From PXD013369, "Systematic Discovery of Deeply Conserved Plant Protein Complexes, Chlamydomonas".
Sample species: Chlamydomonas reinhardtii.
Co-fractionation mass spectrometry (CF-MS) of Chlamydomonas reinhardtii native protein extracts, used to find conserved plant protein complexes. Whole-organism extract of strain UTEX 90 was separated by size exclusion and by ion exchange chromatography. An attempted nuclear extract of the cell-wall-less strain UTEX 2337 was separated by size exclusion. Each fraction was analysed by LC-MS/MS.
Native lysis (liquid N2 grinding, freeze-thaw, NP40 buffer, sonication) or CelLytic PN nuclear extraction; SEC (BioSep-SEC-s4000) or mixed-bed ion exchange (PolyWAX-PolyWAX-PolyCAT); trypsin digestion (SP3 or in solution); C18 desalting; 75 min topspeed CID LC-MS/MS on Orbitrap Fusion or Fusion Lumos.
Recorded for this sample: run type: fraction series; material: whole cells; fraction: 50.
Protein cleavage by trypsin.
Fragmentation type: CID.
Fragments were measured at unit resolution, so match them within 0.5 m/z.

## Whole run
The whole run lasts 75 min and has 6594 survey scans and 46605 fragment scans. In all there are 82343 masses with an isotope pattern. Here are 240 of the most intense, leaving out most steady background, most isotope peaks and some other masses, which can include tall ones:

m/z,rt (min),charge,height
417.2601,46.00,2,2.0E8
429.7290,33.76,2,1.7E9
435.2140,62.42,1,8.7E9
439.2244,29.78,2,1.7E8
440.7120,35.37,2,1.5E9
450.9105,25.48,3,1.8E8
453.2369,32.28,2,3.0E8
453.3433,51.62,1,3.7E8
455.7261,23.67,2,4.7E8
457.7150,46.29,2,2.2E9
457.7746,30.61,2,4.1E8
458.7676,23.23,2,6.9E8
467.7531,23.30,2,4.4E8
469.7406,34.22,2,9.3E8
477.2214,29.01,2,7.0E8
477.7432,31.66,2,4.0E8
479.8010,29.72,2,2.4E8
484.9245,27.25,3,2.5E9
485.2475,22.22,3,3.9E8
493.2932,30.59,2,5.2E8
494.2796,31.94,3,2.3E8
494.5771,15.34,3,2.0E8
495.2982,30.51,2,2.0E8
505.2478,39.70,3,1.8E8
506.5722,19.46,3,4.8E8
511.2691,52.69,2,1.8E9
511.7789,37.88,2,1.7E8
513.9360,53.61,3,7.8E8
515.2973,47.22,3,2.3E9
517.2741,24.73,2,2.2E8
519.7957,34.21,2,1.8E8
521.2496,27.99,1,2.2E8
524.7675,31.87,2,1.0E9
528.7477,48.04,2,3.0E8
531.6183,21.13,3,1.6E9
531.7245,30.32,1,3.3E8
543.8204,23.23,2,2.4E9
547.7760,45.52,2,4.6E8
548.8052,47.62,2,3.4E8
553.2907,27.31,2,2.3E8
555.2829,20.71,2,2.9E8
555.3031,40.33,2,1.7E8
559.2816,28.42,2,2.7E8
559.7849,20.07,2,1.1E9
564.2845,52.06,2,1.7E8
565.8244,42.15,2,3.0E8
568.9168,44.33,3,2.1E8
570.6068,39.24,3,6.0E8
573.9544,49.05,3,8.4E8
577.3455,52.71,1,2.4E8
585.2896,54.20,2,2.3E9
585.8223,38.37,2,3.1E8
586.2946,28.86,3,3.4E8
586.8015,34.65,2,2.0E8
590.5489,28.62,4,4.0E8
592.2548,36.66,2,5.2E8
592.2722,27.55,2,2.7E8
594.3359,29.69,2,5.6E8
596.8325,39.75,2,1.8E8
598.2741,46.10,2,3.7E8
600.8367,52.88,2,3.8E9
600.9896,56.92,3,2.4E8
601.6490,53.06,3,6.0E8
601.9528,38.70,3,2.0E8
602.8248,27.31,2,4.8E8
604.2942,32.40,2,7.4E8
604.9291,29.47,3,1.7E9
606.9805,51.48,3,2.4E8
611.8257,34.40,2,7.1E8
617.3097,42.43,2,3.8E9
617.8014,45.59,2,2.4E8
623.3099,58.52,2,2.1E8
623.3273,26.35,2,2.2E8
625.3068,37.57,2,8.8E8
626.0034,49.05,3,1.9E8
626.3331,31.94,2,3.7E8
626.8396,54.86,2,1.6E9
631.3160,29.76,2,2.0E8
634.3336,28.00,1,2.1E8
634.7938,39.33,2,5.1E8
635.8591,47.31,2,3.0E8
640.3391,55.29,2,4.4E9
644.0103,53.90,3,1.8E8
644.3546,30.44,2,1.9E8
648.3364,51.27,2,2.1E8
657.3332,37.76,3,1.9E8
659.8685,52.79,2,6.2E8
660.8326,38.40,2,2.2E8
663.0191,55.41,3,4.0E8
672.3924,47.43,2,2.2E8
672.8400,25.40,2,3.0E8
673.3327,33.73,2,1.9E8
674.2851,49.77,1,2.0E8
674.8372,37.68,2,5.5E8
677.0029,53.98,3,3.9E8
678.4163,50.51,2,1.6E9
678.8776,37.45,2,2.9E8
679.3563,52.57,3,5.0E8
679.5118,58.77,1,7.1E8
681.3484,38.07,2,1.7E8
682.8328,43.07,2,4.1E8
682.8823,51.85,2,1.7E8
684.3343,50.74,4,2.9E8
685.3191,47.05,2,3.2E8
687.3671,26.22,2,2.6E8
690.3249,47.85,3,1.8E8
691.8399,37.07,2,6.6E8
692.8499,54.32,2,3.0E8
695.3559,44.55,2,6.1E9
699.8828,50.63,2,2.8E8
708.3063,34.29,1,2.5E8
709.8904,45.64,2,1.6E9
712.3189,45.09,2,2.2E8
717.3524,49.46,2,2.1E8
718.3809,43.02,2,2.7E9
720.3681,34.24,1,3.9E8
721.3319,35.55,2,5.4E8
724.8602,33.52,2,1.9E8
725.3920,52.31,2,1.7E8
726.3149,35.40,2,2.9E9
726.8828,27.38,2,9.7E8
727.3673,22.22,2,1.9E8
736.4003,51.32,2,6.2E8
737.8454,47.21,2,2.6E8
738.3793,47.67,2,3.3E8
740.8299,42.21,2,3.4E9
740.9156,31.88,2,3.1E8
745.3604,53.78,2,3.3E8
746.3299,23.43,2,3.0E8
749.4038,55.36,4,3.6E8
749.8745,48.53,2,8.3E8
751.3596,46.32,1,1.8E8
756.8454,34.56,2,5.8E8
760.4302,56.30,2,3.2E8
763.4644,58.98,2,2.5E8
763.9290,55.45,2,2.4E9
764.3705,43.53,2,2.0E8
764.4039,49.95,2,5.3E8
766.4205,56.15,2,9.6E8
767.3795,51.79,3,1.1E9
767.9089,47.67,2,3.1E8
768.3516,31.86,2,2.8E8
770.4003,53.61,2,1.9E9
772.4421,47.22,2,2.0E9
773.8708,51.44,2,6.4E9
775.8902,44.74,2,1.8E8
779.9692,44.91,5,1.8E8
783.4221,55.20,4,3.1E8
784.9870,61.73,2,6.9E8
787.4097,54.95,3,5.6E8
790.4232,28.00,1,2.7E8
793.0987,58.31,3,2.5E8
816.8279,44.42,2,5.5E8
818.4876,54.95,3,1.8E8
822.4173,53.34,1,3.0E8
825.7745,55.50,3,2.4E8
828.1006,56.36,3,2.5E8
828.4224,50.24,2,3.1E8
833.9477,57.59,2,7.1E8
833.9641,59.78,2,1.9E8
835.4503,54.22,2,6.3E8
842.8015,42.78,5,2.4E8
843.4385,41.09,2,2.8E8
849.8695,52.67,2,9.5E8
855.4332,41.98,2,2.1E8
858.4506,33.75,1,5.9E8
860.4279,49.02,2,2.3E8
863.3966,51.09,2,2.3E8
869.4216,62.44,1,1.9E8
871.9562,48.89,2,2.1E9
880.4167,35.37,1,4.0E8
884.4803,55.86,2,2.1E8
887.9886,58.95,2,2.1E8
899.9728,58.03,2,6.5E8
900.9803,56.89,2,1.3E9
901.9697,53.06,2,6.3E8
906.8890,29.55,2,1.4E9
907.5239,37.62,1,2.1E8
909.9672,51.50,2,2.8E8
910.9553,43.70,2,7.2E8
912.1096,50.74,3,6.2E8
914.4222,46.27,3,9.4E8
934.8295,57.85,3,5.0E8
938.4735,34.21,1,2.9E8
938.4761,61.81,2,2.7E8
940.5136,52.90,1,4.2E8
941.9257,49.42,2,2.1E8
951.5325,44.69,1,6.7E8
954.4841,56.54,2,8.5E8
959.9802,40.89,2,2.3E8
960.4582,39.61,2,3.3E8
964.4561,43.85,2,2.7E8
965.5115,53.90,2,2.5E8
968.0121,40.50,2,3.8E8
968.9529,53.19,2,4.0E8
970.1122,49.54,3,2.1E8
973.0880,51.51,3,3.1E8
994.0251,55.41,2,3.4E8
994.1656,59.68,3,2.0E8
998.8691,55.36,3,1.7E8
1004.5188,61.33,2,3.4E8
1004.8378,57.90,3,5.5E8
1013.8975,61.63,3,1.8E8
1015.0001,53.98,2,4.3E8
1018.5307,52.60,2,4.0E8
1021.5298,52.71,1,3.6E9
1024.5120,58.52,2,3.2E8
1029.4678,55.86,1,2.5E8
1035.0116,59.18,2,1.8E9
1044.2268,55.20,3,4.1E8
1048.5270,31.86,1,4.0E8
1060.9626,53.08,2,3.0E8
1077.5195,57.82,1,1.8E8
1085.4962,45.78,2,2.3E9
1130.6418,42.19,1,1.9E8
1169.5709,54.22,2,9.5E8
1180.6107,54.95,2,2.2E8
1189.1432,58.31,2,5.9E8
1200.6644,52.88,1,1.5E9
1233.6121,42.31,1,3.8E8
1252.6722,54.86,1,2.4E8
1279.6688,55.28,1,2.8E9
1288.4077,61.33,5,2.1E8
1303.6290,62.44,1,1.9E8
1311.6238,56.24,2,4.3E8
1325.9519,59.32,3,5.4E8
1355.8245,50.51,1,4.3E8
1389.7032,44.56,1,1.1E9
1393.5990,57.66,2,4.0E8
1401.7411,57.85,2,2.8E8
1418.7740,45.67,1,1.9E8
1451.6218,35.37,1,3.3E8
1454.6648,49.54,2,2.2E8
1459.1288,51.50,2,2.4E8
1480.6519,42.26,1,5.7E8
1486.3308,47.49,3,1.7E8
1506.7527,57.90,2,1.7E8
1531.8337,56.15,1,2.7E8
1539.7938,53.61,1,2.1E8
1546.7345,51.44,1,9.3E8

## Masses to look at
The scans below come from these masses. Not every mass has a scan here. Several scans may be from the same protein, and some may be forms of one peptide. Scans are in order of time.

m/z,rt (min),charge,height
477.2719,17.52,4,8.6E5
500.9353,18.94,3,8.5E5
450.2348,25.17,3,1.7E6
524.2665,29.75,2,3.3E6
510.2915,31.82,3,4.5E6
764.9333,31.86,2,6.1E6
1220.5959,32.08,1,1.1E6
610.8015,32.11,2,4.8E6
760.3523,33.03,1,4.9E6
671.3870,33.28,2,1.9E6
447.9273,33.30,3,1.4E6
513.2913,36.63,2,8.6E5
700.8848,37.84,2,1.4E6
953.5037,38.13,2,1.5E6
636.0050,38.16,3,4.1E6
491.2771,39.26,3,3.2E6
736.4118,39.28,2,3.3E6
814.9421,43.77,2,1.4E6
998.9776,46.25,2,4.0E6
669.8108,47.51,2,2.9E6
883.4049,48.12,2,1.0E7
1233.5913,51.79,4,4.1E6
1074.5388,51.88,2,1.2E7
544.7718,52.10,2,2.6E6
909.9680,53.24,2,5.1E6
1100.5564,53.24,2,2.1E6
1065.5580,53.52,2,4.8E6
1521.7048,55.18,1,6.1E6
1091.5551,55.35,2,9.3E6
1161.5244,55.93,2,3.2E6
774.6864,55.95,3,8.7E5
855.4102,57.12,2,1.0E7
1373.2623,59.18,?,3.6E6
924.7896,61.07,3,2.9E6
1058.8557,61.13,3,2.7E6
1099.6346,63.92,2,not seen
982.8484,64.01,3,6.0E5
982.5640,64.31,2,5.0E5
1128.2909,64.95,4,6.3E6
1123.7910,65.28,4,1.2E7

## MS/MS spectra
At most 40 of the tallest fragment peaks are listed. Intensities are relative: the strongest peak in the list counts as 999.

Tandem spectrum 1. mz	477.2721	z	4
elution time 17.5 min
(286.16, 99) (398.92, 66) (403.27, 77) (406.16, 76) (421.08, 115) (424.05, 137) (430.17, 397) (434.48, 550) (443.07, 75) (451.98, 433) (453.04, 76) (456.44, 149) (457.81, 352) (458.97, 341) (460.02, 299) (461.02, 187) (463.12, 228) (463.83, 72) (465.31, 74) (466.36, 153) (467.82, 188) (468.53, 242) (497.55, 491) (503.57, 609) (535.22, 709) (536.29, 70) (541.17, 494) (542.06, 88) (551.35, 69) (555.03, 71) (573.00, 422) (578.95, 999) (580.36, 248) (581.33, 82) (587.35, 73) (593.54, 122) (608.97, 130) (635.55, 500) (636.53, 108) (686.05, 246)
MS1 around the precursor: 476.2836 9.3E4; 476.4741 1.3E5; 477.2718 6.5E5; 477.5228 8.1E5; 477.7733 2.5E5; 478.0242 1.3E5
Likeliest peptide: GDIIHTPAAKPPPNRPPK, probability 99%
Ion assignments:
578.95	y16³⁺
635.55	y12²⁺
541.17	y15³⁺
497.55	y4
457.81	y13³⁺
686.05	y13²⁺
424.05	y12³⁺
286.16	b3

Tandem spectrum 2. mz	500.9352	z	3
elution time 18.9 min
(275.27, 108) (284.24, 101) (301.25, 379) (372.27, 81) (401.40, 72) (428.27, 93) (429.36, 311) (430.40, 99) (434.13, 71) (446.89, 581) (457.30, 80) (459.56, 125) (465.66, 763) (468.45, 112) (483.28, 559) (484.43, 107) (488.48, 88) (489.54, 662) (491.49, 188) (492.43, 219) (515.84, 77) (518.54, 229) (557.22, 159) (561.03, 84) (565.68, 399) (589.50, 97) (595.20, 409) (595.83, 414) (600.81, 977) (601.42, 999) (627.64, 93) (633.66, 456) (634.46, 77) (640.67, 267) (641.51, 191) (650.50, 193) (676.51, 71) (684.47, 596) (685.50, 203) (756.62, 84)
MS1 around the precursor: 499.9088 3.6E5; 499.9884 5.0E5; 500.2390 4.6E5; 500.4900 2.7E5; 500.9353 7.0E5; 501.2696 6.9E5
Likeliest peptide: YHAVTALTTDRPR, probability 99%
Ion assignments:
600.81	y11²⁺
465.66	y8²⁺
446.89	y12³⁺
565.68	y10²⁺
301.25	b2
429.36	b8²⁺
428.27	y3
372.27	b3
515.84	y9²⁺

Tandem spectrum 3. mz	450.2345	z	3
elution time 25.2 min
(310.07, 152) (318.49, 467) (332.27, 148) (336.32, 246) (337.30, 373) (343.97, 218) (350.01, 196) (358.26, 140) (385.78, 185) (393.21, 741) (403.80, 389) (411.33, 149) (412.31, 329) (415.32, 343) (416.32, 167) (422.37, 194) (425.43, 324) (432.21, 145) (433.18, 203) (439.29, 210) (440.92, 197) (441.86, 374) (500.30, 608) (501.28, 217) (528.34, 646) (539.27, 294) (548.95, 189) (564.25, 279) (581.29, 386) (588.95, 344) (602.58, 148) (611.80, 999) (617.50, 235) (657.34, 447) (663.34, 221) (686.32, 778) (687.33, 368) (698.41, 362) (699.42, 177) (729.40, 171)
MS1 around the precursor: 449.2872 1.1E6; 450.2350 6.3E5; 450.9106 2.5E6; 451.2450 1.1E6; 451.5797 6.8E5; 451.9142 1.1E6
Likeliest peptide: KTAQAYFQTYK, probability 99%
Ion assignments:
686.32	y5
500.30	b5
687.33	y5+i
425.43	y6²⁺
539.27	y4
663.34	b6
343.97	y5²⁺
501.28	b5+i
310.07	y2
411.33	y3
332.27	b6²⁺

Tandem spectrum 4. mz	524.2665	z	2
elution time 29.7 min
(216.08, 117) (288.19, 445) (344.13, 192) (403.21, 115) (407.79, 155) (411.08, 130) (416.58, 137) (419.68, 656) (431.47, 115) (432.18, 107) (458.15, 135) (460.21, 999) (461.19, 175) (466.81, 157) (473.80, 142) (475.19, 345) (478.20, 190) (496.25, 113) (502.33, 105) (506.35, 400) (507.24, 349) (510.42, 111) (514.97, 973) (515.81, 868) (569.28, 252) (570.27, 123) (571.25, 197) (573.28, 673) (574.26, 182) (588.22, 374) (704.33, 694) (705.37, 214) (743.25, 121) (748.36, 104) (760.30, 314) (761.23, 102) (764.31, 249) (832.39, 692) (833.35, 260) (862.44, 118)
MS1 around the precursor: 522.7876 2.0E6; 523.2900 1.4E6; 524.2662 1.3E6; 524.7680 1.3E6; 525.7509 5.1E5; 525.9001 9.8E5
Likeliest peptide: TNQMLGDIR, probability 99%
Ion assignments:
460.21	y4
514.97	parent-H2O²⁺
704.33	y6
832.39	y7
573.28	y5
288.19	y2
588.22	b5
475.19	b4
760.30	b7
833.35	y7+i
705.37	y6+i
571.25	b5-NH3
344.13	b3
574.26	y5+i
461.19	y4+i
473.80	y8²⁺
416.58	y7²⁺
458.15	b4-NH3
743.25	b7-NH3
216.08	b2
403.21	y3
761.23	b7+i

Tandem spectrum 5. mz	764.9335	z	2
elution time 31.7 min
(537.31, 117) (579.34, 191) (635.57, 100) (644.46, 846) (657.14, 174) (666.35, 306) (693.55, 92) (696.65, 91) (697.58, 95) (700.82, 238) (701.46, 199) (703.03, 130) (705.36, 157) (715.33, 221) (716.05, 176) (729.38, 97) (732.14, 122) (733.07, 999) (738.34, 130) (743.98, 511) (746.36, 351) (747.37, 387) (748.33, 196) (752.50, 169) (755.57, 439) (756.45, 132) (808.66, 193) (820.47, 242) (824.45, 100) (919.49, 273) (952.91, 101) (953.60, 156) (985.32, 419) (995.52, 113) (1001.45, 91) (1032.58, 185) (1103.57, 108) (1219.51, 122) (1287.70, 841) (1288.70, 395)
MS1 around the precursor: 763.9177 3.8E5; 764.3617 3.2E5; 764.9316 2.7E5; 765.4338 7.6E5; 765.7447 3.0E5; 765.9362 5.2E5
Likeliest peptide: KLPSALVDETTVQK, probability 99%
Ion assignments:
644.46	y12²⁺
1287.70	y12
755.57	parent-H2O²⁺
1288.70	y12+i
919.49	y8
820.47	y7
700.82	y13²⁺
1032.58	y9
705.36	y6
953.60	b9
1103.57	y10
824.45	b8

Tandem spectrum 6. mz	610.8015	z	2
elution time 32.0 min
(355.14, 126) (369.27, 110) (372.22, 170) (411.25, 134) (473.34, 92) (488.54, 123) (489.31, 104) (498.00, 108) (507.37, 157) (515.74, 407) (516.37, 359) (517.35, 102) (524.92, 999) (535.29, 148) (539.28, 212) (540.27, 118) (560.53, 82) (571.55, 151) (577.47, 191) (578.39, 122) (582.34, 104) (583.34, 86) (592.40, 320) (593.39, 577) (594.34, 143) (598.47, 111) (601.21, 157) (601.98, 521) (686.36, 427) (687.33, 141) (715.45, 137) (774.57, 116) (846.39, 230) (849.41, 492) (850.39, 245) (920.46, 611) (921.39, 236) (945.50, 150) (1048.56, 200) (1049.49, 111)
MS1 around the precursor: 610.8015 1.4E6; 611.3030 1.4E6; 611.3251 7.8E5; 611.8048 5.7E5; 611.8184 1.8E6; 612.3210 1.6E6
Relative to scan 3, this peptide measures about 128.09 Da lighter. Shared peaks include scan 3's y3, y4 and y5. Moved by the same mass: that scan's b5 to 372.22 (b4 here), b6 to 535.29 (b5 here).
Likeliest peptide: TAQAYFQTYK, probability 99%
Ion assignments:
524.92	y8²⁺
920.46	y7
601.98	parent-H2O²⁺
849.41	y6
686.36	y5
850.39	y6+i
921.39	y7+i
539.28	y4
1048.56	y8
372.22	b4
535.29	b5
687.33	y5+i
411.25	y3
355.14	b4-NH3
1049.49	y8+i
560.53	y9²⁺

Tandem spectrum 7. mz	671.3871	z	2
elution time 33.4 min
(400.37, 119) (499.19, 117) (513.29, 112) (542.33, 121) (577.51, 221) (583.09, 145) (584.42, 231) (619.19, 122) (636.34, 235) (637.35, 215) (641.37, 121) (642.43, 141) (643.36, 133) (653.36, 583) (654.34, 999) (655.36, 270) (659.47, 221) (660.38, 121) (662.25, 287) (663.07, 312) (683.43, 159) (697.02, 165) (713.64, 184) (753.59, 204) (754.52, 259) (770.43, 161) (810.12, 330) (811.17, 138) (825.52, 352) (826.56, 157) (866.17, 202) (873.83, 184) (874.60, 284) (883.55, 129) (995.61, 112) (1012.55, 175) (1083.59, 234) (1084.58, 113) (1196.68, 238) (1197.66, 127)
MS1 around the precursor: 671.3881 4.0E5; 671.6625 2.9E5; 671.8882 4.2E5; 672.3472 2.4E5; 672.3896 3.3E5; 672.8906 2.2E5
Likeliest peptide: GGTMGIAAVAIKPR, probability 99%
Ion assignments:
825.52	y8
754.52	y7
584.42	y5
659.47	b8
683.43	y6
826.56	y8+i
660.38	b8+i
641.37	b8-H2O
400.37	y3
499.19	b6-H2O
513.29	y4
995.61	y10

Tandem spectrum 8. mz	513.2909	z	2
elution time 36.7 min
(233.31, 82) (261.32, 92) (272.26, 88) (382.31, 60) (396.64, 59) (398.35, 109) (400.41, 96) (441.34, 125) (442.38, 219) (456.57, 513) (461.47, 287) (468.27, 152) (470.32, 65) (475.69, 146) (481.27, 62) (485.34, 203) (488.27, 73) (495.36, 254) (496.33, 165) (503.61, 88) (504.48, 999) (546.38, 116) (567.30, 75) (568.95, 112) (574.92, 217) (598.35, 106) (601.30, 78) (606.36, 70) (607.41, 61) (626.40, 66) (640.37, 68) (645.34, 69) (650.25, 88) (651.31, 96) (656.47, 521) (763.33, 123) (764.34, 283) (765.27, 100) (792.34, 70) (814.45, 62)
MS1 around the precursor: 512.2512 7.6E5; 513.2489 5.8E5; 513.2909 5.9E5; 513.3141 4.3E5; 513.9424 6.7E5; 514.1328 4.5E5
Likeliest peptide: QGLEGVGLPR, probability 90%
Ion assignments:
504.48	parent-H2O²⁺
442.38	y4
485.34	b5
468.27	b5-NH3
598.35	y6
400.41	a4
272.26	y2
567.30	b6-NH3

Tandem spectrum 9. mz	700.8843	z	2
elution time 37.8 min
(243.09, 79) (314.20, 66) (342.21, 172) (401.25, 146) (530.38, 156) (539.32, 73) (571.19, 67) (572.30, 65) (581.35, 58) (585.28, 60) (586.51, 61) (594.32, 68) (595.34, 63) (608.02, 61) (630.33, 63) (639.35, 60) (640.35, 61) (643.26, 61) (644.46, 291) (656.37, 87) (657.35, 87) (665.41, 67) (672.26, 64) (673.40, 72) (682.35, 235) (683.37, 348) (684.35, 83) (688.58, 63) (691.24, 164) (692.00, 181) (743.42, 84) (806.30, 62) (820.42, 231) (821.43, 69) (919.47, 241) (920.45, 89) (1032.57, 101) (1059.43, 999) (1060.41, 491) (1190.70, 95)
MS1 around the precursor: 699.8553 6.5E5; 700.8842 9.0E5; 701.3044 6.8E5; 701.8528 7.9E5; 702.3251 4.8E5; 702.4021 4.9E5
Compared with scan 5, this peptide measures about 128.10 Da lighter. The peaks in common include that scan's y7, y8, y9 and y12²⁺.
Likeliest peptide: LPSALVDETTVQK, probability 90%
Ion assignments:
644.46	y12²⁺
919.47	y8
820.42	y7
692.00	parent-H2O²⁺
1032.57	y9
1190.70	y11
920.45	y8+i
821.43	y7+i
581.35	b6

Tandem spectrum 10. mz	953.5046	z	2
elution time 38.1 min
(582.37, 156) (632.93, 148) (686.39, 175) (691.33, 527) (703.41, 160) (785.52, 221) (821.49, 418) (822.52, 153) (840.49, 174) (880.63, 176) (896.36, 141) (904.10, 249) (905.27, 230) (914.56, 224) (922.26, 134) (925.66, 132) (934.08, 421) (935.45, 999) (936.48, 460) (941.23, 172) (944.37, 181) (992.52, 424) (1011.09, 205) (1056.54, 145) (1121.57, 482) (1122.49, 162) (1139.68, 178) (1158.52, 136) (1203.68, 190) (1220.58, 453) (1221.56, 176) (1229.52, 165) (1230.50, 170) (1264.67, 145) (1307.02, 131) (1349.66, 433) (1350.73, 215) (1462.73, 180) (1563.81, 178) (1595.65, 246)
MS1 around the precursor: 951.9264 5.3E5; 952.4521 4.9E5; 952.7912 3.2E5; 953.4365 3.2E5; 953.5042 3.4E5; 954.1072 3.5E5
Likeliest peptide: KTITLEVESSDTIENVK, probability 99%
Ion assignments:
1121.57	y10
1220.58	y11
1349.66	y12
992.52	y9
914.56	b8
785.52	b7
1350.73	y12+i
1203.68	b11
944.37	parent-H2O²⁺
1462.73	y13
1563.81	y14
880.63	b16²⁺ or y16-H2O²⁺
1221.56	y11+i
686.39	b6
1122.49	y10+i
703.41	y6

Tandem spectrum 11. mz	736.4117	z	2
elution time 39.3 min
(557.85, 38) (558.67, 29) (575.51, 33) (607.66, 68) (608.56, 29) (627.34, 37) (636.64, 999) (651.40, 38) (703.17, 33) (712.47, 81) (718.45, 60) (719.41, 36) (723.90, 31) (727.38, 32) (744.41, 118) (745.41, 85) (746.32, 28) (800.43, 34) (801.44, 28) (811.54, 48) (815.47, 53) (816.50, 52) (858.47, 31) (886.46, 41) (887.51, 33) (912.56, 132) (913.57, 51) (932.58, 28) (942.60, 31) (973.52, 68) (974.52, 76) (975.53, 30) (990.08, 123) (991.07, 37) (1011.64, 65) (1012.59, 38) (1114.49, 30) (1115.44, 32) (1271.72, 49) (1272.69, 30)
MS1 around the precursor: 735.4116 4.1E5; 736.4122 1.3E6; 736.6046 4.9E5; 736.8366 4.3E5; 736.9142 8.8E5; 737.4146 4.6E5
Likeliest peptide: SLPYVTVHSELVK, probability 99%
Ion assignments:
636.64	y11²⁺
912.56	y8
712.47	y6
1011.64	y9
913.57	y8+i
1271.72	y11
811.54	y7
1012.59	y9+i
575.51	y5
1272.69	y11+i

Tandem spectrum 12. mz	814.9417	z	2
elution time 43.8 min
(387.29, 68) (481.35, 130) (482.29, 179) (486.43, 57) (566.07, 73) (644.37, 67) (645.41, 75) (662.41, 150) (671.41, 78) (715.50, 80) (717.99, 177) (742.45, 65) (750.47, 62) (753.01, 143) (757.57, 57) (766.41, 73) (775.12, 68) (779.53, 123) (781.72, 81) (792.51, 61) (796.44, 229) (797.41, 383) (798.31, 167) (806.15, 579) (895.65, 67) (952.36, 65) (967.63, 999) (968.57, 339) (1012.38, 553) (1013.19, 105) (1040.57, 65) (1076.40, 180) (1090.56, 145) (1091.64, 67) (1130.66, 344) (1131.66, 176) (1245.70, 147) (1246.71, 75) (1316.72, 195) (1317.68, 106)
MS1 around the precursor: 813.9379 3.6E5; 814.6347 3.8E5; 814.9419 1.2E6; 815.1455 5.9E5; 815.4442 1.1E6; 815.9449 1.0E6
Likeliest peptide: QAIADYPQANAVLVR, probability 99%
Ion assignments:
967.63	y9
806.15	parent-H2O²⁺
1130.66	y10
968.57	y9+i
1316.72	y12
482.29	b5-NH3
1131.66	y10+i
662.41	b6
1245.70	y11
481.35	b5-H2O
1317.68	y12+i
715.50	y13²⁺
671.41	y6
645.41	b6-NH3
1246.71	y11+i
566.07	y10²⁺
387.29	y3
644.37	b6-H2O
486.43	y4

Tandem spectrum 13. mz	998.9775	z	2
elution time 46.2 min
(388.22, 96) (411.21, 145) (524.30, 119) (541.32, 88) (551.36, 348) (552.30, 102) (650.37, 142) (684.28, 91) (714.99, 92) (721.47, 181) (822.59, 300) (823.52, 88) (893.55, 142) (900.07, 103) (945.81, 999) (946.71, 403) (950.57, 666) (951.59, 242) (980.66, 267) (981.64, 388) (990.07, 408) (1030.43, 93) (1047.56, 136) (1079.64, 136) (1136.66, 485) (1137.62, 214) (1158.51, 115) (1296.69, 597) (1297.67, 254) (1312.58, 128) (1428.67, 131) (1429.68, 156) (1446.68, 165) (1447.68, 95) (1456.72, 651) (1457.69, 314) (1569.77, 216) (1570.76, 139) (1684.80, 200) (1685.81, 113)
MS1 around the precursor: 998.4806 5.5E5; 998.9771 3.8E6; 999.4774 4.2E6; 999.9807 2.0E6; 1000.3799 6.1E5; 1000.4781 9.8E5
Likeliest peptide: QALDLC(cam)C(cam)GEGATAVYVAAK, probability 99%
Ion assignments:
950.57	y10
1456.72	y14
1296.69	y13
1136.66	y12
990.07	parent-H2O²⁺
551.36	y5
1457.69	y14+i
822.59	y8
1297.67	y13+i
951.59	y10+i
1569.77	y15
1137.62	y12+i
1684.80	y16
721.47	y7
1446.68	b14
1429.68	b14-NH3
411.21	b4-NH3
893.55	y9
650.37	y6
1570.76	y15+i
1079.64	y11
1047.56	b9
1428.67	b14-H2O
524.30	b5-NH3
1158.51	b11-NH3
1685.81	y16+i
552.30	y5+i
388.22	y4
1447.68	b14+i
1030.43	b9-NH3
684.28	b6-NH3
823.52	y8+i
541.32	b5

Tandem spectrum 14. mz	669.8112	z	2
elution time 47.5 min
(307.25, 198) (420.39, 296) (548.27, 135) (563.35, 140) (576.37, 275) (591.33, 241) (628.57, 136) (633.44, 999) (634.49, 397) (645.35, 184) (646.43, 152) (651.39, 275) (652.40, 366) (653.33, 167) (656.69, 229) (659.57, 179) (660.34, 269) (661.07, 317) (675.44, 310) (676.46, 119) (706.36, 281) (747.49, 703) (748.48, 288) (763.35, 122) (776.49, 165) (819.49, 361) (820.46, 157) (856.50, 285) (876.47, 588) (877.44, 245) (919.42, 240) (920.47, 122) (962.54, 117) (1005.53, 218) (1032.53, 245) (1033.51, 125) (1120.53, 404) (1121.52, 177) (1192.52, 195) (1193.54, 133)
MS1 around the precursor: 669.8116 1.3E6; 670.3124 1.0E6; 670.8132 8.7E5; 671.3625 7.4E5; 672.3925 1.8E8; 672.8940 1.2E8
Likeliest peptide: AFDEGWGGVIC(cam)K, probability 99%
Ion assignments:
633.44	y6
876.47	y8
1120.53	y10
634.49	y6+i
819.49	y7
661.07	parent-H2O²⁺
420.39	y3
706.36	b6
576.37	y5
877.44	y8+i
1032.53	b10
919.42	b9
1005.53	y9
307.25	y2
1192.52	b11
1121.52	y10+i
1193.54	b11+i
1033.51	b10+i
763.35	b7
920.47	b9+i

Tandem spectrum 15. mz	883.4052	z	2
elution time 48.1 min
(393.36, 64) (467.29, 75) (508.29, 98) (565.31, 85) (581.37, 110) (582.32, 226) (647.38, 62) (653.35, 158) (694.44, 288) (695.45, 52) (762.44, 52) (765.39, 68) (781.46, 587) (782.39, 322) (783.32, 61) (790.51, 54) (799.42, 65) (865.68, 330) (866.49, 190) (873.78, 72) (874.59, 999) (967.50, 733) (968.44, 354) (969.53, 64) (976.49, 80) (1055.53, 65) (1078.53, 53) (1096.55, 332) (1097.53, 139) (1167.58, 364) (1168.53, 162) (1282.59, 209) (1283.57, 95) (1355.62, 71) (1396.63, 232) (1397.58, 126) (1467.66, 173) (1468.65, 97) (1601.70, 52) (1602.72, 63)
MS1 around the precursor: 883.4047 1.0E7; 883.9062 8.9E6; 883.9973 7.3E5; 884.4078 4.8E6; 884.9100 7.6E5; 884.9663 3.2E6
Likeliest peptide: QGLANDAEWSGEDFVK, probability 99%
Ion assignments:
874.59	parent-H2O²⁺
967.50	y8
781.46	y7
1167.58	y10
968.44	y8+i
1096.55	y9
782.39	y7+i
694.44	y6
1396.63	y12
582.32	b6-NH3
1282.59	y11
1467.66	y13
1168.53	y10+i
653.35	b7-NH3
1097.53	y9+i
1397.58	y12+i
581.37	b6-H2O
508.29	y4
1468.65	y13+i
1283.57	y11+i
467.29	b5-NH3
1355.62	b13-H2O
799.42	b8
1055.53	b10-NH3
393.36	y3
1602.72	b15-NH3
1078.53	y9-H2O
695.45	y6+i
1601.70	b15-H2O

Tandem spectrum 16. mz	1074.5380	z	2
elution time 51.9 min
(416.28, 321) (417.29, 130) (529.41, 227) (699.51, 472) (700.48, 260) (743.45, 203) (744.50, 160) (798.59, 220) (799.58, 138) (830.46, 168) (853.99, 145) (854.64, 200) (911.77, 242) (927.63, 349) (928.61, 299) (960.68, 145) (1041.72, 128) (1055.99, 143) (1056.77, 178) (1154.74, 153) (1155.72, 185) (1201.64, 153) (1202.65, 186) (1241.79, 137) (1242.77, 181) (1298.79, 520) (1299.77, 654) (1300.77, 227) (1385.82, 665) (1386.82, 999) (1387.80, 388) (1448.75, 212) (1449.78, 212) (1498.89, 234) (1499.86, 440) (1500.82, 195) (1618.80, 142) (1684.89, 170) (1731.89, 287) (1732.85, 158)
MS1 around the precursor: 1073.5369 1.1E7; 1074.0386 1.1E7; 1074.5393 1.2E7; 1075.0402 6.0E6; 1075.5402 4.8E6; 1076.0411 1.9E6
Likeliest peptide: EGFEGQLSGSN(deam)IEVGIIGPDK as its M+1 isotope, probability 85% or EGFEGQLSGSNIEVGIIGPDK as its M+2 isotope, probability 5%
Either deamidation, or the instrument picked a heavier isotope.
Ion assignments for the leading candidate:
1386.82	y14
1299.77	y13
699.51	y7
1499.86	y15
1387.80	y14+i
927.63	y9
416.28	y4
1731.89	b17
700.48	y7+i
529.41	y5
1300.77	y13+i
798.59	y8
1449.78	b14+i
1448.75	b14
743.45	b7-H2O
1500.82	y15+i
1202.65	b12-H2O
1155.72	y11
1242.77	y12
1684.89	y17
830.46	b8-H2O
1732.85	b17+i
1618.80	b16
799.58	y8+i

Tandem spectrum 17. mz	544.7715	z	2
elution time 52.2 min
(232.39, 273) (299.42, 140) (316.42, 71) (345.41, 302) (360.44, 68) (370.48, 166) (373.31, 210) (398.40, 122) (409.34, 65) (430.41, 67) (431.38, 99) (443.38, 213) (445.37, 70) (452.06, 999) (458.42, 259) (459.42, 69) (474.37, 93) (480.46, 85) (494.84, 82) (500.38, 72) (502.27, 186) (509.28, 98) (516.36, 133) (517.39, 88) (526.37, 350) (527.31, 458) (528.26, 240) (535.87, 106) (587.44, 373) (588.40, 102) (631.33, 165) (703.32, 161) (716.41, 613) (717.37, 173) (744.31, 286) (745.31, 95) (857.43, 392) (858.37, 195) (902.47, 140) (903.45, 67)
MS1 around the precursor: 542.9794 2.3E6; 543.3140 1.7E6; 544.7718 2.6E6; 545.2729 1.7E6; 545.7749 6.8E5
Likeliest peptide: DAWEEIIGR, probability 99%
Ion assignments:
452.06	y7²⁺
716.41	y6
857.43	b7
587.44	y5
345.41	y3
744.31	b6
232.39	y2
458.42	y4
373.31	b3
858.37	b7+i
502.27	b4
717.37	y6+i
631.33	b5
902.47	y7
535.87	parent-H2O²⁺
588.40	y5+i
745.31	b6+i
459.42	y4+i
903.45	y7+i

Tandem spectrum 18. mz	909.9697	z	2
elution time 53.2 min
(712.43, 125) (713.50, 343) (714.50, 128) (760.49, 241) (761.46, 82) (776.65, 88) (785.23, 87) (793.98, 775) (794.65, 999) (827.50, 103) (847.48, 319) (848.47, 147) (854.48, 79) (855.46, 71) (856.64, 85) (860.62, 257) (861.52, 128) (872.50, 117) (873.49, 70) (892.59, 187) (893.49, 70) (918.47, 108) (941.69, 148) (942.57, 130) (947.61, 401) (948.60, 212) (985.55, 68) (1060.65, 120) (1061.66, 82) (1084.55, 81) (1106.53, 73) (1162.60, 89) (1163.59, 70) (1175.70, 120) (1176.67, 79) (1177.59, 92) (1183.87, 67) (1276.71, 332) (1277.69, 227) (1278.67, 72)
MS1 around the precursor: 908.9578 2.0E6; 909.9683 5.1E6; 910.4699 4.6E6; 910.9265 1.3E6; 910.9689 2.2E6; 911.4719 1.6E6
Likeliest peptide: MTPNVTDISFPADVALK, probability 90%
Ion assignments:
793.98	y15²⁺
947.61	y9
713.50	y7
1276.71	y12
860.62	y8
1277.69	y12+i
948.60	y9+i
714.50	y7+i
861.52	y8+i
1060.65	y10
1175.70	y11
872.50	b8
1061.66	y10+i
854.48	b8-H2O
1176.67	y11+i
1106.53	b10
873.49	b8+i

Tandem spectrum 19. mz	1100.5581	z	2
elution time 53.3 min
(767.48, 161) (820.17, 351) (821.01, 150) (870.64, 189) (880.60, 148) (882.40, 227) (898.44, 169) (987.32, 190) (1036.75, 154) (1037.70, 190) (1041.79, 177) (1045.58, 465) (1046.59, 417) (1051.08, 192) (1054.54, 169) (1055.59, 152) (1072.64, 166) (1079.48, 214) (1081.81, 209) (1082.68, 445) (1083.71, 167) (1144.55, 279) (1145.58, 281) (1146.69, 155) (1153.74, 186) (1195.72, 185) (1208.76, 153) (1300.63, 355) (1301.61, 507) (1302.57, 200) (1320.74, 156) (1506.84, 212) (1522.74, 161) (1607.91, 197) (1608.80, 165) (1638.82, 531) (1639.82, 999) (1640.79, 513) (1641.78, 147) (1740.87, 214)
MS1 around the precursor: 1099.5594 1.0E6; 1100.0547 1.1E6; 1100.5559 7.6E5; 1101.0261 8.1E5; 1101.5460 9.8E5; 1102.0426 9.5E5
Likeliest peptide: IMTITPQIGVVYSGM(ox)GPDFR as its M+2 isotope, probability 90%
Ion assignments:
1638.82	y15
1045.58	y9
1300.63	y12
820.17	y15²⁺
1144.55	y10
882.40	y8
1607.91	b15
1037.70	b10-NH3
870.64	y16²⁺ or a8
1153.74	b11
898.44	b8
1054.54	b10
1608.80	b15+i
767.48	b7-H2O
880.60	b8-H2O

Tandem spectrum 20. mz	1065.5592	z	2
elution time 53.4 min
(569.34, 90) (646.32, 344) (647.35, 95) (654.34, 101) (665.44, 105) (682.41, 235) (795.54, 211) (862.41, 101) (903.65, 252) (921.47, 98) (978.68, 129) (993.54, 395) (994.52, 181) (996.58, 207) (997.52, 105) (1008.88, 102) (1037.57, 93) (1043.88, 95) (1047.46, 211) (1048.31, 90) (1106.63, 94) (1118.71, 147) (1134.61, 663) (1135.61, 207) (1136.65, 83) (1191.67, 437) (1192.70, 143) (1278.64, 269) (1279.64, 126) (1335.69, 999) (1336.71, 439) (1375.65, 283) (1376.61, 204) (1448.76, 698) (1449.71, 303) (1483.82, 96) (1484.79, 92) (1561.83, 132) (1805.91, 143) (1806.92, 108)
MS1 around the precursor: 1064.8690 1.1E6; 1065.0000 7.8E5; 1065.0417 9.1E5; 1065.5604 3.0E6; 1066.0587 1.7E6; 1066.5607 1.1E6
Likeliest peptide: LPNPFIIGSGPPGTNYQVMK, probability 90%
Ion assignments:
1335.69	y13
1448.76	y14
1134.61	y10
1336.71	y13+i
1191.67	y11
1449.71	y14+i
1278.64	y12
903.65	y17²⁺
682.41	b6
795.54	b7
996.58	b10
1135.61	y10+i
1192.70	y11+i
1805.91	y17
1561.83	y15
1279.64	y12+i
1806.92	y17+i
665.44	b6-NH3
997.52	b10+i
654.34	a6
921.47	b9-H2O
1037.57	y9
569.34	b5

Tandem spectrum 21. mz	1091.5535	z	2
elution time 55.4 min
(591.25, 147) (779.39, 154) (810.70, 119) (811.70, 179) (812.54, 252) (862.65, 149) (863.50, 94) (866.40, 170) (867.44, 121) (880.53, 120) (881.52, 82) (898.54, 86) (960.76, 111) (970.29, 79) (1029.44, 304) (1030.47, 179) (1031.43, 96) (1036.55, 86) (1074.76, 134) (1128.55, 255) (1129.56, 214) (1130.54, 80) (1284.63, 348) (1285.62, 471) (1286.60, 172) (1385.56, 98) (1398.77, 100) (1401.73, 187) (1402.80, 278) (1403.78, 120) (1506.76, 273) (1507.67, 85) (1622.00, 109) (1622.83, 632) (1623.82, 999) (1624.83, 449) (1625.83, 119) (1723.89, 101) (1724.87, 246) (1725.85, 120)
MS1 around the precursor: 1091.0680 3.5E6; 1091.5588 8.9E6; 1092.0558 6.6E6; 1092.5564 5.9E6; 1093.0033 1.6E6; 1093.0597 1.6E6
Likeliest peptide: IMTITPQIGVVYSGMGPDFR, probability 90%
Ion assignments:
1622.83	y15
1284.63	y12
1029.44	y9
1128.55	y10
1129.56	y10+i
1030.47	y9+i
866.40	y8
779.39	y7
862.65	y16²⁺
591.25	y5
867.44	y8+i
1403.78	b13
880.53	b8-H2O
1723.89	y16
1036.55	b10-H2O
898.54	b8

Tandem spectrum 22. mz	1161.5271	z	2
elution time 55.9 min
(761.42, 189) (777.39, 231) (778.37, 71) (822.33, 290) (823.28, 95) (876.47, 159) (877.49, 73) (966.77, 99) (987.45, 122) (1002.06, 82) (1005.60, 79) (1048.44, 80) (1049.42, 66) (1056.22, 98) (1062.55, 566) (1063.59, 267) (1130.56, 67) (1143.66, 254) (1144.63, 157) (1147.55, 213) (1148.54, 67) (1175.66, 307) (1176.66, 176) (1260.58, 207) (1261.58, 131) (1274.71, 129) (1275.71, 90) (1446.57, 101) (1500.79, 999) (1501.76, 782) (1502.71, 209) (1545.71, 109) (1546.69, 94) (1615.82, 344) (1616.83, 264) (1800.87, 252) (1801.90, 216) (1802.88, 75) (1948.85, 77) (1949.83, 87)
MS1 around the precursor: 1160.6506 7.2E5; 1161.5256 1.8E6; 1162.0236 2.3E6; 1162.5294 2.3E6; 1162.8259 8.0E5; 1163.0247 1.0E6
Likeliest peptide: MGMAMGQDPEVLGEVC(cam)GWINK, probability 99%
Ion assignments:
1500.79	y13
1501.76	y13+i
1062.55	y9
1615.82	y14
1175.66	y10
822.33	b8
1063.59	y9+i
1616.83	y14+i
1800.87	y16
777.39	y6
1801.90	y16+i
1147.55	b11
1260.58	b12
1176.66	y10+i
876.47	y7
1261.58	b12+i
1274.71	y11
987.45	y8-H2O
1545.71	b15
1446.57	b14
966.77	y17²⁺
823.28	b8+i
1546.69	b15+i
1275.71	y11+i
1949.83	b18+i
1002.06	y18²⁺
1048.44	b10
1005.60	y8
1948.85	b18
877.49	y7+i
778.37	y6+i
1130.56	b11-NH3
1148.54	b11+i
1049.42	b10+i

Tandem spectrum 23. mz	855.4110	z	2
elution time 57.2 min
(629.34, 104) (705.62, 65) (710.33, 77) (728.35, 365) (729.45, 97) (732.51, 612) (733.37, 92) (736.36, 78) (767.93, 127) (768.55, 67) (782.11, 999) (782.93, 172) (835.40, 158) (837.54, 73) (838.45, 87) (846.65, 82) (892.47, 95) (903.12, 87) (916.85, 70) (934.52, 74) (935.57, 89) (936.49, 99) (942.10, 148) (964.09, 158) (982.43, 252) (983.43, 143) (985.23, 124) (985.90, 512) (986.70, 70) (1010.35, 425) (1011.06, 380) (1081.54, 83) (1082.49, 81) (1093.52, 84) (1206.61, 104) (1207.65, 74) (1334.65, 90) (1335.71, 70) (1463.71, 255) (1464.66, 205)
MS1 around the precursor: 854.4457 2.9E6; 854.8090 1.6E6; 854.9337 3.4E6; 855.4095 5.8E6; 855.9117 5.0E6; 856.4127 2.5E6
Likeliest peptide: VLSEAEVSDYLQEVE, probability 90%
Ion assignments:
728.35	b7
1463.71	b13
982.43	y8
1464.66	b13+i
983.43	y8+i
1206.61	b11
629.34	b6
729.45	b7+i
1334.65	b12
1093.52	b10
1081.54	y9
846.65	parent-H2O²⁺
710.33	b7-H2O
1207.65	b11+i
1335.71	b12+i

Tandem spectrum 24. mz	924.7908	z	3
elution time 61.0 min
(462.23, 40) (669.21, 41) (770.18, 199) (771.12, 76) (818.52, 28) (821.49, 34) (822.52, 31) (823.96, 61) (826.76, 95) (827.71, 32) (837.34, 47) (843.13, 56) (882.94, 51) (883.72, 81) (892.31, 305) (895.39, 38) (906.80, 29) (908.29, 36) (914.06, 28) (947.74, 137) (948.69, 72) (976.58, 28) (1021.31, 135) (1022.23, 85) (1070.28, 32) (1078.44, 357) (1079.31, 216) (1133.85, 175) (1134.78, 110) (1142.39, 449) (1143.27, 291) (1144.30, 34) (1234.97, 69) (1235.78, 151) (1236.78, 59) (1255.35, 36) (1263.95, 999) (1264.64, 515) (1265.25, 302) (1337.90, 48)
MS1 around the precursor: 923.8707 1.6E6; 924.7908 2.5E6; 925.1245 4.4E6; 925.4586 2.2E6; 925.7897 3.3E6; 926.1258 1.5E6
Likeliest peptide: VFGWQNFELISDRPFDVMLAEMK, probability 90%
Ion assignments:
1263.95	y21²⁺
1142.39	y19²⁺
1078.44	y18²⁺
770.18	y13²⁺
947.74	y16²⁺
1021.31	y17²⁺
826.76	y14²⁺
823.96	y20³⁺
882.94	y15²⁺
462.23	a4
821.49	y7
976.58	b16²⁺

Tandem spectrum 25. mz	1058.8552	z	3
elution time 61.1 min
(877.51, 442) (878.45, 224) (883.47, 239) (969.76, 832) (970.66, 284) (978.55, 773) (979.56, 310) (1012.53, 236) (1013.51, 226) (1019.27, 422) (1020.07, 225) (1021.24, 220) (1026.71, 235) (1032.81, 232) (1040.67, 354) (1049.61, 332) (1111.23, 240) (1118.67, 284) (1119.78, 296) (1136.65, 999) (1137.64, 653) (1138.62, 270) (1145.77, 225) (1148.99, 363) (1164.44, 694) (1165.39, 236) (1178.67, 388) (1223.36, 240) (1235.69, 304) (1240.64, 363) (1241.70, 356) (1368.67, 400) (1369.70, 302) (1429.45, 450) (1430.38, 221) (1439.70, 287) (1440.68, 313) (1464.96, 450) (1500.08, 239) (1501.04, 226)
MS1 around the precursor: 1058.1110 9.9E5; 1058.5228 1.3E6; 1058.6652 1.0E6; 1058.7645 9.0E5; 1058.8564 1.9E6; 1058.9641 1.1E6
Likeliest peptide: LSYEQYVEDLQASGLQLVSATDC(cam)TALAAR as its M+2 isotope, probability 80%
Ion assignments:
1136.65	y11
969.76	b17²⁺
978.55	y9
1137.64	y11+i
877.51	y8
1019.27	b18²⁺
1368.67	b11
1148.99	b21²⁺
1240.64	b10
1241.70	b10+i
1049.61	y10
1440.68	b12+i
979.56	y9+i
1235.69	y12
1369.70	b11+i
1439.70	b12
1118.67	y11-H2O
883.47	b7
1500.08	b28²⁺
1012.53	b8
1145.77	y22²⁺
878.45	y8+i

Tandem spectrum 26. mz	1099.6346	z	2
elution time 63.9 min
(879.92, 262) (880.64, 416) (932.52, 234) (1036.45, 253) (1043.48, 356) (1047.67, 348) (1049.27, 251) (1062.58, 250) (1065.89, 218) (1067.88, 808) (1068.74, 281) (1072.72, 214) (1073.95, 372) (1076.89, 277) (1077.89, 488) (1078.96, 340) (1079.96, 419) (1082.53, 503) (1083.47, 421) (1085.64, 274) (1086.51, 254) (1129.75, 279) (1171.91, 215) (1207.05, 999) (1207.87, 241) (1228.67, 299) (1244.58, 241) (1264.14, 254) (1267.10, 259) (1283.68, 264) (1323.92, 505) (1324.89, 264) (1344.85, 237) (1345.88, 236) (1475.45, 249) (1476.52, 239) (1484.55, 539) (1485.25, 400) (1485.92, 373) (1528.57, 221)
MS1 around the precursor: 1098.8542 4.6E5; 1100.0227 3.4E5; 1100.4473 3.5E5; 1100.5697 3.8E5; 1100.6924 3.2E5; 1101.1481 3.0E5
Likeliest peptide: none found

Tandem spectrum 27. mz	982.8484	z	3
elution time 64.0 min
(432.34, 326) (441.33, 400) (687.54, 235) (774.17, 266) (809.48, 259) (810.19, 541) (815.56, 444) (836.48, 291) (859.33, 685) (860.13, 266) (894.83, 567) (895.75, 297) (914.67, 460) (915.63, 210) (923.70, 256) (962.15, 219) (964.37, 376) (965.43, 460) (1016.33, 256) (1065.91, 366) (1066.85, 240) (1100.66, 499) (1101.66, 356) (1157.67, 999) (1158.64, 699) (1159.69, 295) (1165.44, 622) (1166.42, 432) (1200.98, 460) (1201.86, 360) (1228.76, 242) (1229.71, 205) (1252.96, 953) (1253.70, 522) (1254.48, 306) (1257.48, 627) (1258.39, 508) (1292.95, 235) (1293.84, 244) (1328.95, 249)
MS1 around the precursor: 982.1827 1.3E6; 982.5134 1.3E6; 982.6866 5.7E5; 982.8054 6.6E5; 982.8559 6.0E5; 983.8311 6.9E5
Likeliest peptide: AGAAAVPEPGAGQAAVVEAVAGWVQAAIAADR as its M+2 isotope, probability 60% or AGAAAVPEPGAGQ(deam)AAVVEAVAGWVQAAIAADR as its M+1 isotope, probability 30%
Either deamidation, or the instrument picked a heavier isotope.
Ion assignments for the leading candidate:
1157.67	y11
1252.96	y26²⁺
1158.64	y11+i
859.33	b20²⁺
1257.48	b28²⁺
1165.44	b26²⁺
894.83	b21²⁺
1100.66	y10
914.67	y9
1200.98	b27²⁺
815.56	y8
441.33	b6
1065.91	b24²⁺
1101.66	y10+i
432.34	y4
774.17	b18²⁺
809.48	b19²⁺
1016.33	b23²⁺
1228.76	y12
687.54	y7
1292.95	b29²⁺
915.63	y9+i
1229.71	y12+i

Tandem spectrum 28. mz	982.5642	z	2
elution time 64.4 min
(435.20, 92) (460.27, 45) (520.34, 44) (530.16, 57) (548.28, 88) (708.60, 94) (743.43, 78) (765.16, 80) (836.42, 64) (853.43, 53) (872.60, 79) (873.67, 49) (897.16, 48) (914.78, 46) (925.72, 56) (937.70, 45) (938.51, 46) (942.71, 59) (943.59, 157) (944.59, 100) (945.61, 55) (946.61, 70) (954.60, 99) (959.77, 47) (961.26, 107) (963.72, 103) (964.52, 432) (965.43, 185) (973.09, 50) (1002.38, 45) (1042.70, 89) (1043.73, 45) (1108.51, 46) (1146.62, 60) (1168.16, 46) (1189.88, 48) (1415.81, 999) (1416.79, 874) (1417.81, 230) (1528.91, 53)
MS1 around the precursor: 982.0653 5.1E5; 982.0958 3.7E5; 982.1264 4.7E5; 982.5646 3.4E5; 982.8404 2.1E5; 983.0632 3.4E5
Likeliest peptide: ISSFLPEFVAEGILTVLK as its M+1 isotope, probability 99%
Ion assignments:
1415.81	y13
1416.79	y13+i
943.59	y9
944.59	y9+i
708.60	y13²⁺
435.20	b4
1042.70	y10
548.28	b5
765.16	y14²⁺
872.60	y8
743.43	y7
530.16	b5-H2O
1528.91	y14
973.09	parent-H2O²⁺
873.67	y8+i
1043.73	y10+i
460.27	y4
520.34	a5

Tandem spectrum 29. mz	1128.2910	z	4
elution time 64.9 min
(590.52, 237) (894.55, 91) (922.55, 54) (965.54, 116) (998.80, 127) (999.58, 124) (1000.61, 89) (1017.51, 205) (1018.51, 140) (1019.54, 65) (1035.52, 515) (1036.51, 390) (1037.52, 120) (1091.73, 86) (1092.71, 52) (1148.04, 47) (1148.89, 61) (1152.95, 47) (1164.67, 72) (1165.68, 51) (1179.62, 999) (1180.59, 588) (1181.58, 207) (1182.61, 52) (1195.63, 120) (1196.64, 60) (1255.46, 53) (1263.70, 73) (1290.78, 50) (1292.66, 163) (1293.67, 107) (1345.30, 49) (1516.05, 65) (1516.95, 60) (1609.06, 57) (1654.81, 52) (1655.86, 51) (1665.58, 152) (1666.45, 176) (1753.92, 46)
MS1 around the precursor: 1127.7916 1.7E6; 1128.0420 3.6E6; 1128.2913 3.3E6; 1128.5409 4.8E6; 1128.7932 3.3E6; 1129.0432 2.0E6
Likeliest peptide: M(ox)FETFSYLPPLTDEQIAAQVDYIVANGWIPC(cam)LEFAEADK as its M+2 isotope, probability 50% or M(ox)FETFSYLPPLTDEQIAAQVDYIVAN(deam)GWIPC(cam)LEFAEADK as its M+1 isotope, probability 5%
Either deamidation, or the instrument picked a heavier isotope.
Ion assignments for the leading candidate:
1179.62	y10
1180.59	y10+i
1035.52	b8
1036.51	b8+i
590.52	y10²⁺
1017.51	b8-H2O
1292.66	y11
1665.58	b29²⁺
1018.51	b8-H2O+i
1293.67	y11+i
894.55	a7
1516.05	b27²⁺
1609.06	b28²⁺
1255.46	y22²⁺
1290.78	y23²⁺
1345.30	b23²⁺

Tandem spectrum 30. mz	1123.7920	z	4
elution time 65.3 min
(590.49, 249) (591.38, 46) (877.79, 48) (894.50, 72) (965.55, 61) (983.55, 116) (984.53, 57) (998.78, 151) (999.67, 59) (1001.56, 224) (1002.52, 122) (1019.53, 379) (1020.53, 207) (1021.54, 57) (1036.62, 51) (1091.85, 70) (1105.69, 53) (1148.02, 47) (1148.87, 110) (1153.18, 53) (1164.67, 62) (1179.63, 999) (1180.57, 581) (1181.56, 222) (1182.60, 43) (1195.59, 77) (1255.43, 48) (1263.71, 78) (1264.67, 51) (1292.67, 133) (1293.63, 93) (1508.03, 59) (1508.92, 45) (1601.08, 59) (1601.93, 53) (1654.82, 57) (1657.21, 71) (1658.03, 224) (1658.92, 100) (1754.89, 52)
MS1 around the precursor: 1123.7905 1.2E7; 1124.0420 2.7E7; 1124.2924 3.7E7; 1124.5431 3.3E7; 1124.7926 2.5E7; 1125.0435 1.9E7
Likeliest peptide: MFETFSYLPPLTDEQIAAQVDYIVANGWIPC(cam)LEFAEADK, probability 60%
Ion assignments:
1179.63	y10
1180.57	y10+i
1019.53	b8
590.49	y10²⁺
1001.56	b8-H2O
1020.53	b8+i
1292.67	y11
1002.52	b8-H2O+i
1293.63	y11+i
1195.59	b10-H2O
1508.03	b27²⁺
1601.08	b28²⁺
1255.43	y22²⁺

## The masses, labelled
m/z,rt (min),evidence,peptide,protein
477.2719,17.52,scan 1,GDIIHTPAAKPPPNRPPK,Probable bifunctional methylthioribulose-1-phosphate dehydratase/enolase-phosphatase E1 (A0A2K3E5R9)
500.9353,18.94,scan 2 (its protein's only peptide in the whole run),YHAVTALTTDRPR,Fe2OG dioxygenase domain-containing protein (A0A2K3DY20) (rests on one peptide)
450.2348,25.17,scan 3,KTAQAYFQTYK,Proteasome subunit alpha type (A8JEW4)
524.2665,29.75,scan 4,TNQMLGDIR,Methyltransferase type 11 domain-containing protein (A0A2K3D9A8)
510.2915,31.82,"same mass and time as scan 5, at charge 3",KLPSALVDETTVQK,Proteasome subunit alpha type (A8JEW4)
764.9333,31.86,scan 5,KLPSALVDETTVQK,Proteasome subunit alpha type (A8JEW4)
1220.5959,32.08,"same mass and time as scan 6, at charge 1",TAQAYFQTYK,Proteasome subunit alpha type (A8JEW4)
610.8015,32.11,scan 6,TAQAYFQTYK,Proteasome subunit alpha type (A8JEW4)
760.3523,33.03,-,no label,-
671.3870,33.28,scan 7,GGTMGIAAVAIKPR,Methyltransferase type 11 domain-containing protein (A0A2K3D9A8)
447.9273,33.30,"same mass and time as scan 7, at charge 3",GGTMGIAAVAIKPR,Methyltransferase type 11 domain-containing protein (A0A2K3D9A8)
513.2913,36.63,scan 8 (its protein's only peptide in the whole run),QGLEGVGLPR,Uncharacterized protein (A0A2K3DQZ5) (rests on one peptide)
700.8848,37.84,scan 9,LPSALVDETTVQK,Proteasome subunit alpha type (A8JEW4)
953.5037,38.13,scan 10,KTITLEVESSDTIENVK,UBI1
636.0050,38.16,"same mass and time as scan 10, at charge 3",KTITLEVESSDTIENVK,UBI1
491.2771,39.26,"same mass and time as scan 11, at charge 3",SLPYVTVHSELVK,dihydropyrimidine dehydrogenase (NADP(+)) (A0A2K3D064)
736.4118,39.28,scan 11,SLPYVTVHSELVK,dihydropyrimidine dehydrogenase (NADP(+)) (A0A2K3D064)
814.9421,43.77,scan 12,QAIADYPQANAVLVR,Probable bifunctional methylthioribulose-1-phosphate dehydratase/enolase-phosphatase E1 (A0A2K3E5R9)
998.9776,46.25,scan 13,QALDLC(cam)C(cam)GEGATAVYVAAK,Methyltransferase type 11 domain-containing protein (A0A2K3D9A8)
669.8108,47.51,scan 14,AFDEGWGGVIC(cam)K,dihydropyrimidine dehydrogenase (NADP(+)) (A0A2K3D064)
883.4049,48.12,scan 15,QGLANDAEWSGEDFVK,dihydropyrimidine dehydrogenase (NADP(+)) (A0A2K3D064)
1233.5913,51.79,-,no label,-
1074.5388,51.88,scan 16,EGFEGQLSGSN(deam)IEVGIIGPDK as its M+1 isotope,Proteasome subunit alpha type (A8JEW4)
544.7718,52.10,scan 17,DAWEEIIGR,dihydropyrimidine dehydrogenase (NADP(+)) (A0A2K3D064)
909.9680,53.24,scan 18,MTPNVTDISFPADVALK,dihydropyrimidine dehydrogenase (NADP(+)) (A0A2K3D064)
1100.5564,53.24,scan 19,IMTITPQIGVVYSGM(ox)GPDFR as its M+2 isotope,Proteasome subunit alpha type (A8JEW4)
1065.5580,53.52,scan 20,LPNPFIIGSGPPGTNYQVMK,dihydropyrimidine dehydrogenase (NADP(+)) (A0A2K3D064)
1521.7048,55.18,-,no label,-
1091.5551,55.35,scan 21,IMTITPQIGVVYSGMGPDFR,Proteasome subunit alpha type (A8JEW4)
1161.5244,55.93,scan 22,MGMAMGQDPEVLGEVC(cam)GWINK,dihydropyrimidine dehydrogenase (NADP(+)) (A0A2K3D064)
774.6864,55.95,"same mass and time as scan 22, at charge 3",MGMAMGQDPEVLGEVC(cam)GWINK,dihydropyrimidine dehydrogenase (NADP(+)) (A0A2K3D064)
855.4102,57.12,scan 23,VLSEAEVSDYLQEVE,Proteasome subunit alpha type (A8JEW4)
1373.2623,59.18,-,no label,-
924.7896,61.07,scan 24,VFGWQNFELISDRPFDVMLAEMK,dihydropyrimidine dehydrogenase (NADP(+)) (A0A2K3D064)
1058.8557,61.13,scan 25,LSYEQYVEDLQASGLQLVSATDC(cam)TALAAR as its M+2 isotope (uncertain),"Methyltransferase type 11 domain-containing protein (A0A2K3D9A8), if the peptide is right"
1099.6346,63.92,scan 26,no label,-
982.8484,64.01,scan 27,AGAAAVPEPGAGQAAVVEAVAGWVQAAIAADR as its M+2 isotope (uncertain),Probable bifunctional methylthioribulose-1-phosphate dehydratase/enolase-phosphatase E1 (A0A2K3E5R9)
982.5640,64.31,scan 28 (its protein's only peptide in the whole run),ISSFLPEFVAEGILTVLK as its M+1 isotope,Fe2OG dioxygenase domain-containing protein (A0A2K3DY20) (rests on one peptide)
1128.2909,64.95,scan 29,M(ox)FETFSYLPPLTDEQIAAQVDYIVANGWIPC(cam)LEFAEADK as its M+2 isotope (uncertain),"RBCS1, if the peptide is right"
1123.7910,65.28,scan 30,MFETFSYLPPLTDEQIAAQVDYIVANGWIPC(cam)LEFAEADK (uncertain),"RBCS1, if the peptide is right"

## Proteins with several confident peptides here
- Scans 1, 12 and 27: 3 peptides of Probable bifunctional methylthioribulose-1-phosphate dehydratase/enolase-phosphatase E1 (CHLRE_01g016528v5, A0A2K3E5R9). These scans cover residues 67-84, 165-179 and 318-349 of its 500 residues.
- Scans 2 and 28: 2 peptides of Fe2OG dioxygenase domain-containing protein (CHLRE_03g186100v5, A0A2K3DY20). These scans cover residues 53-70 and 206-218 of its 382 residues.
- Scans 3, 5, 6, 9, 16, 19, 21 and 23: 7 peptides of Proteasome subunit alpha type (CHLRE_08g373250v5, A8JEW4). These scans cover residues 51-84, 92-102, 197-217 and 221-235 of its 235 residues.
- Scans 4, 7 and 13: 3 peptides of Methyltransferase type 11 domain-containing protein (CHLRE_10g422700v5, A0A2K3D9A8). These scans cover residues 44-52, 65-83 and 283-296 of its 297 residues. Scan 25 may belong here too.
- Scans 11, 14, 15, 17, 18, 20, 22 and 24: 8 peptides of dihydropyrimidine dehydrogenase (NADP(+)) (CHLRE_13g578750v5, A0A2K3D064). These scans cover residues 70-89, 91-102, 128-150, 172-180, 204-224, 234-250, 382-394 and 407-422 of its 431 residues.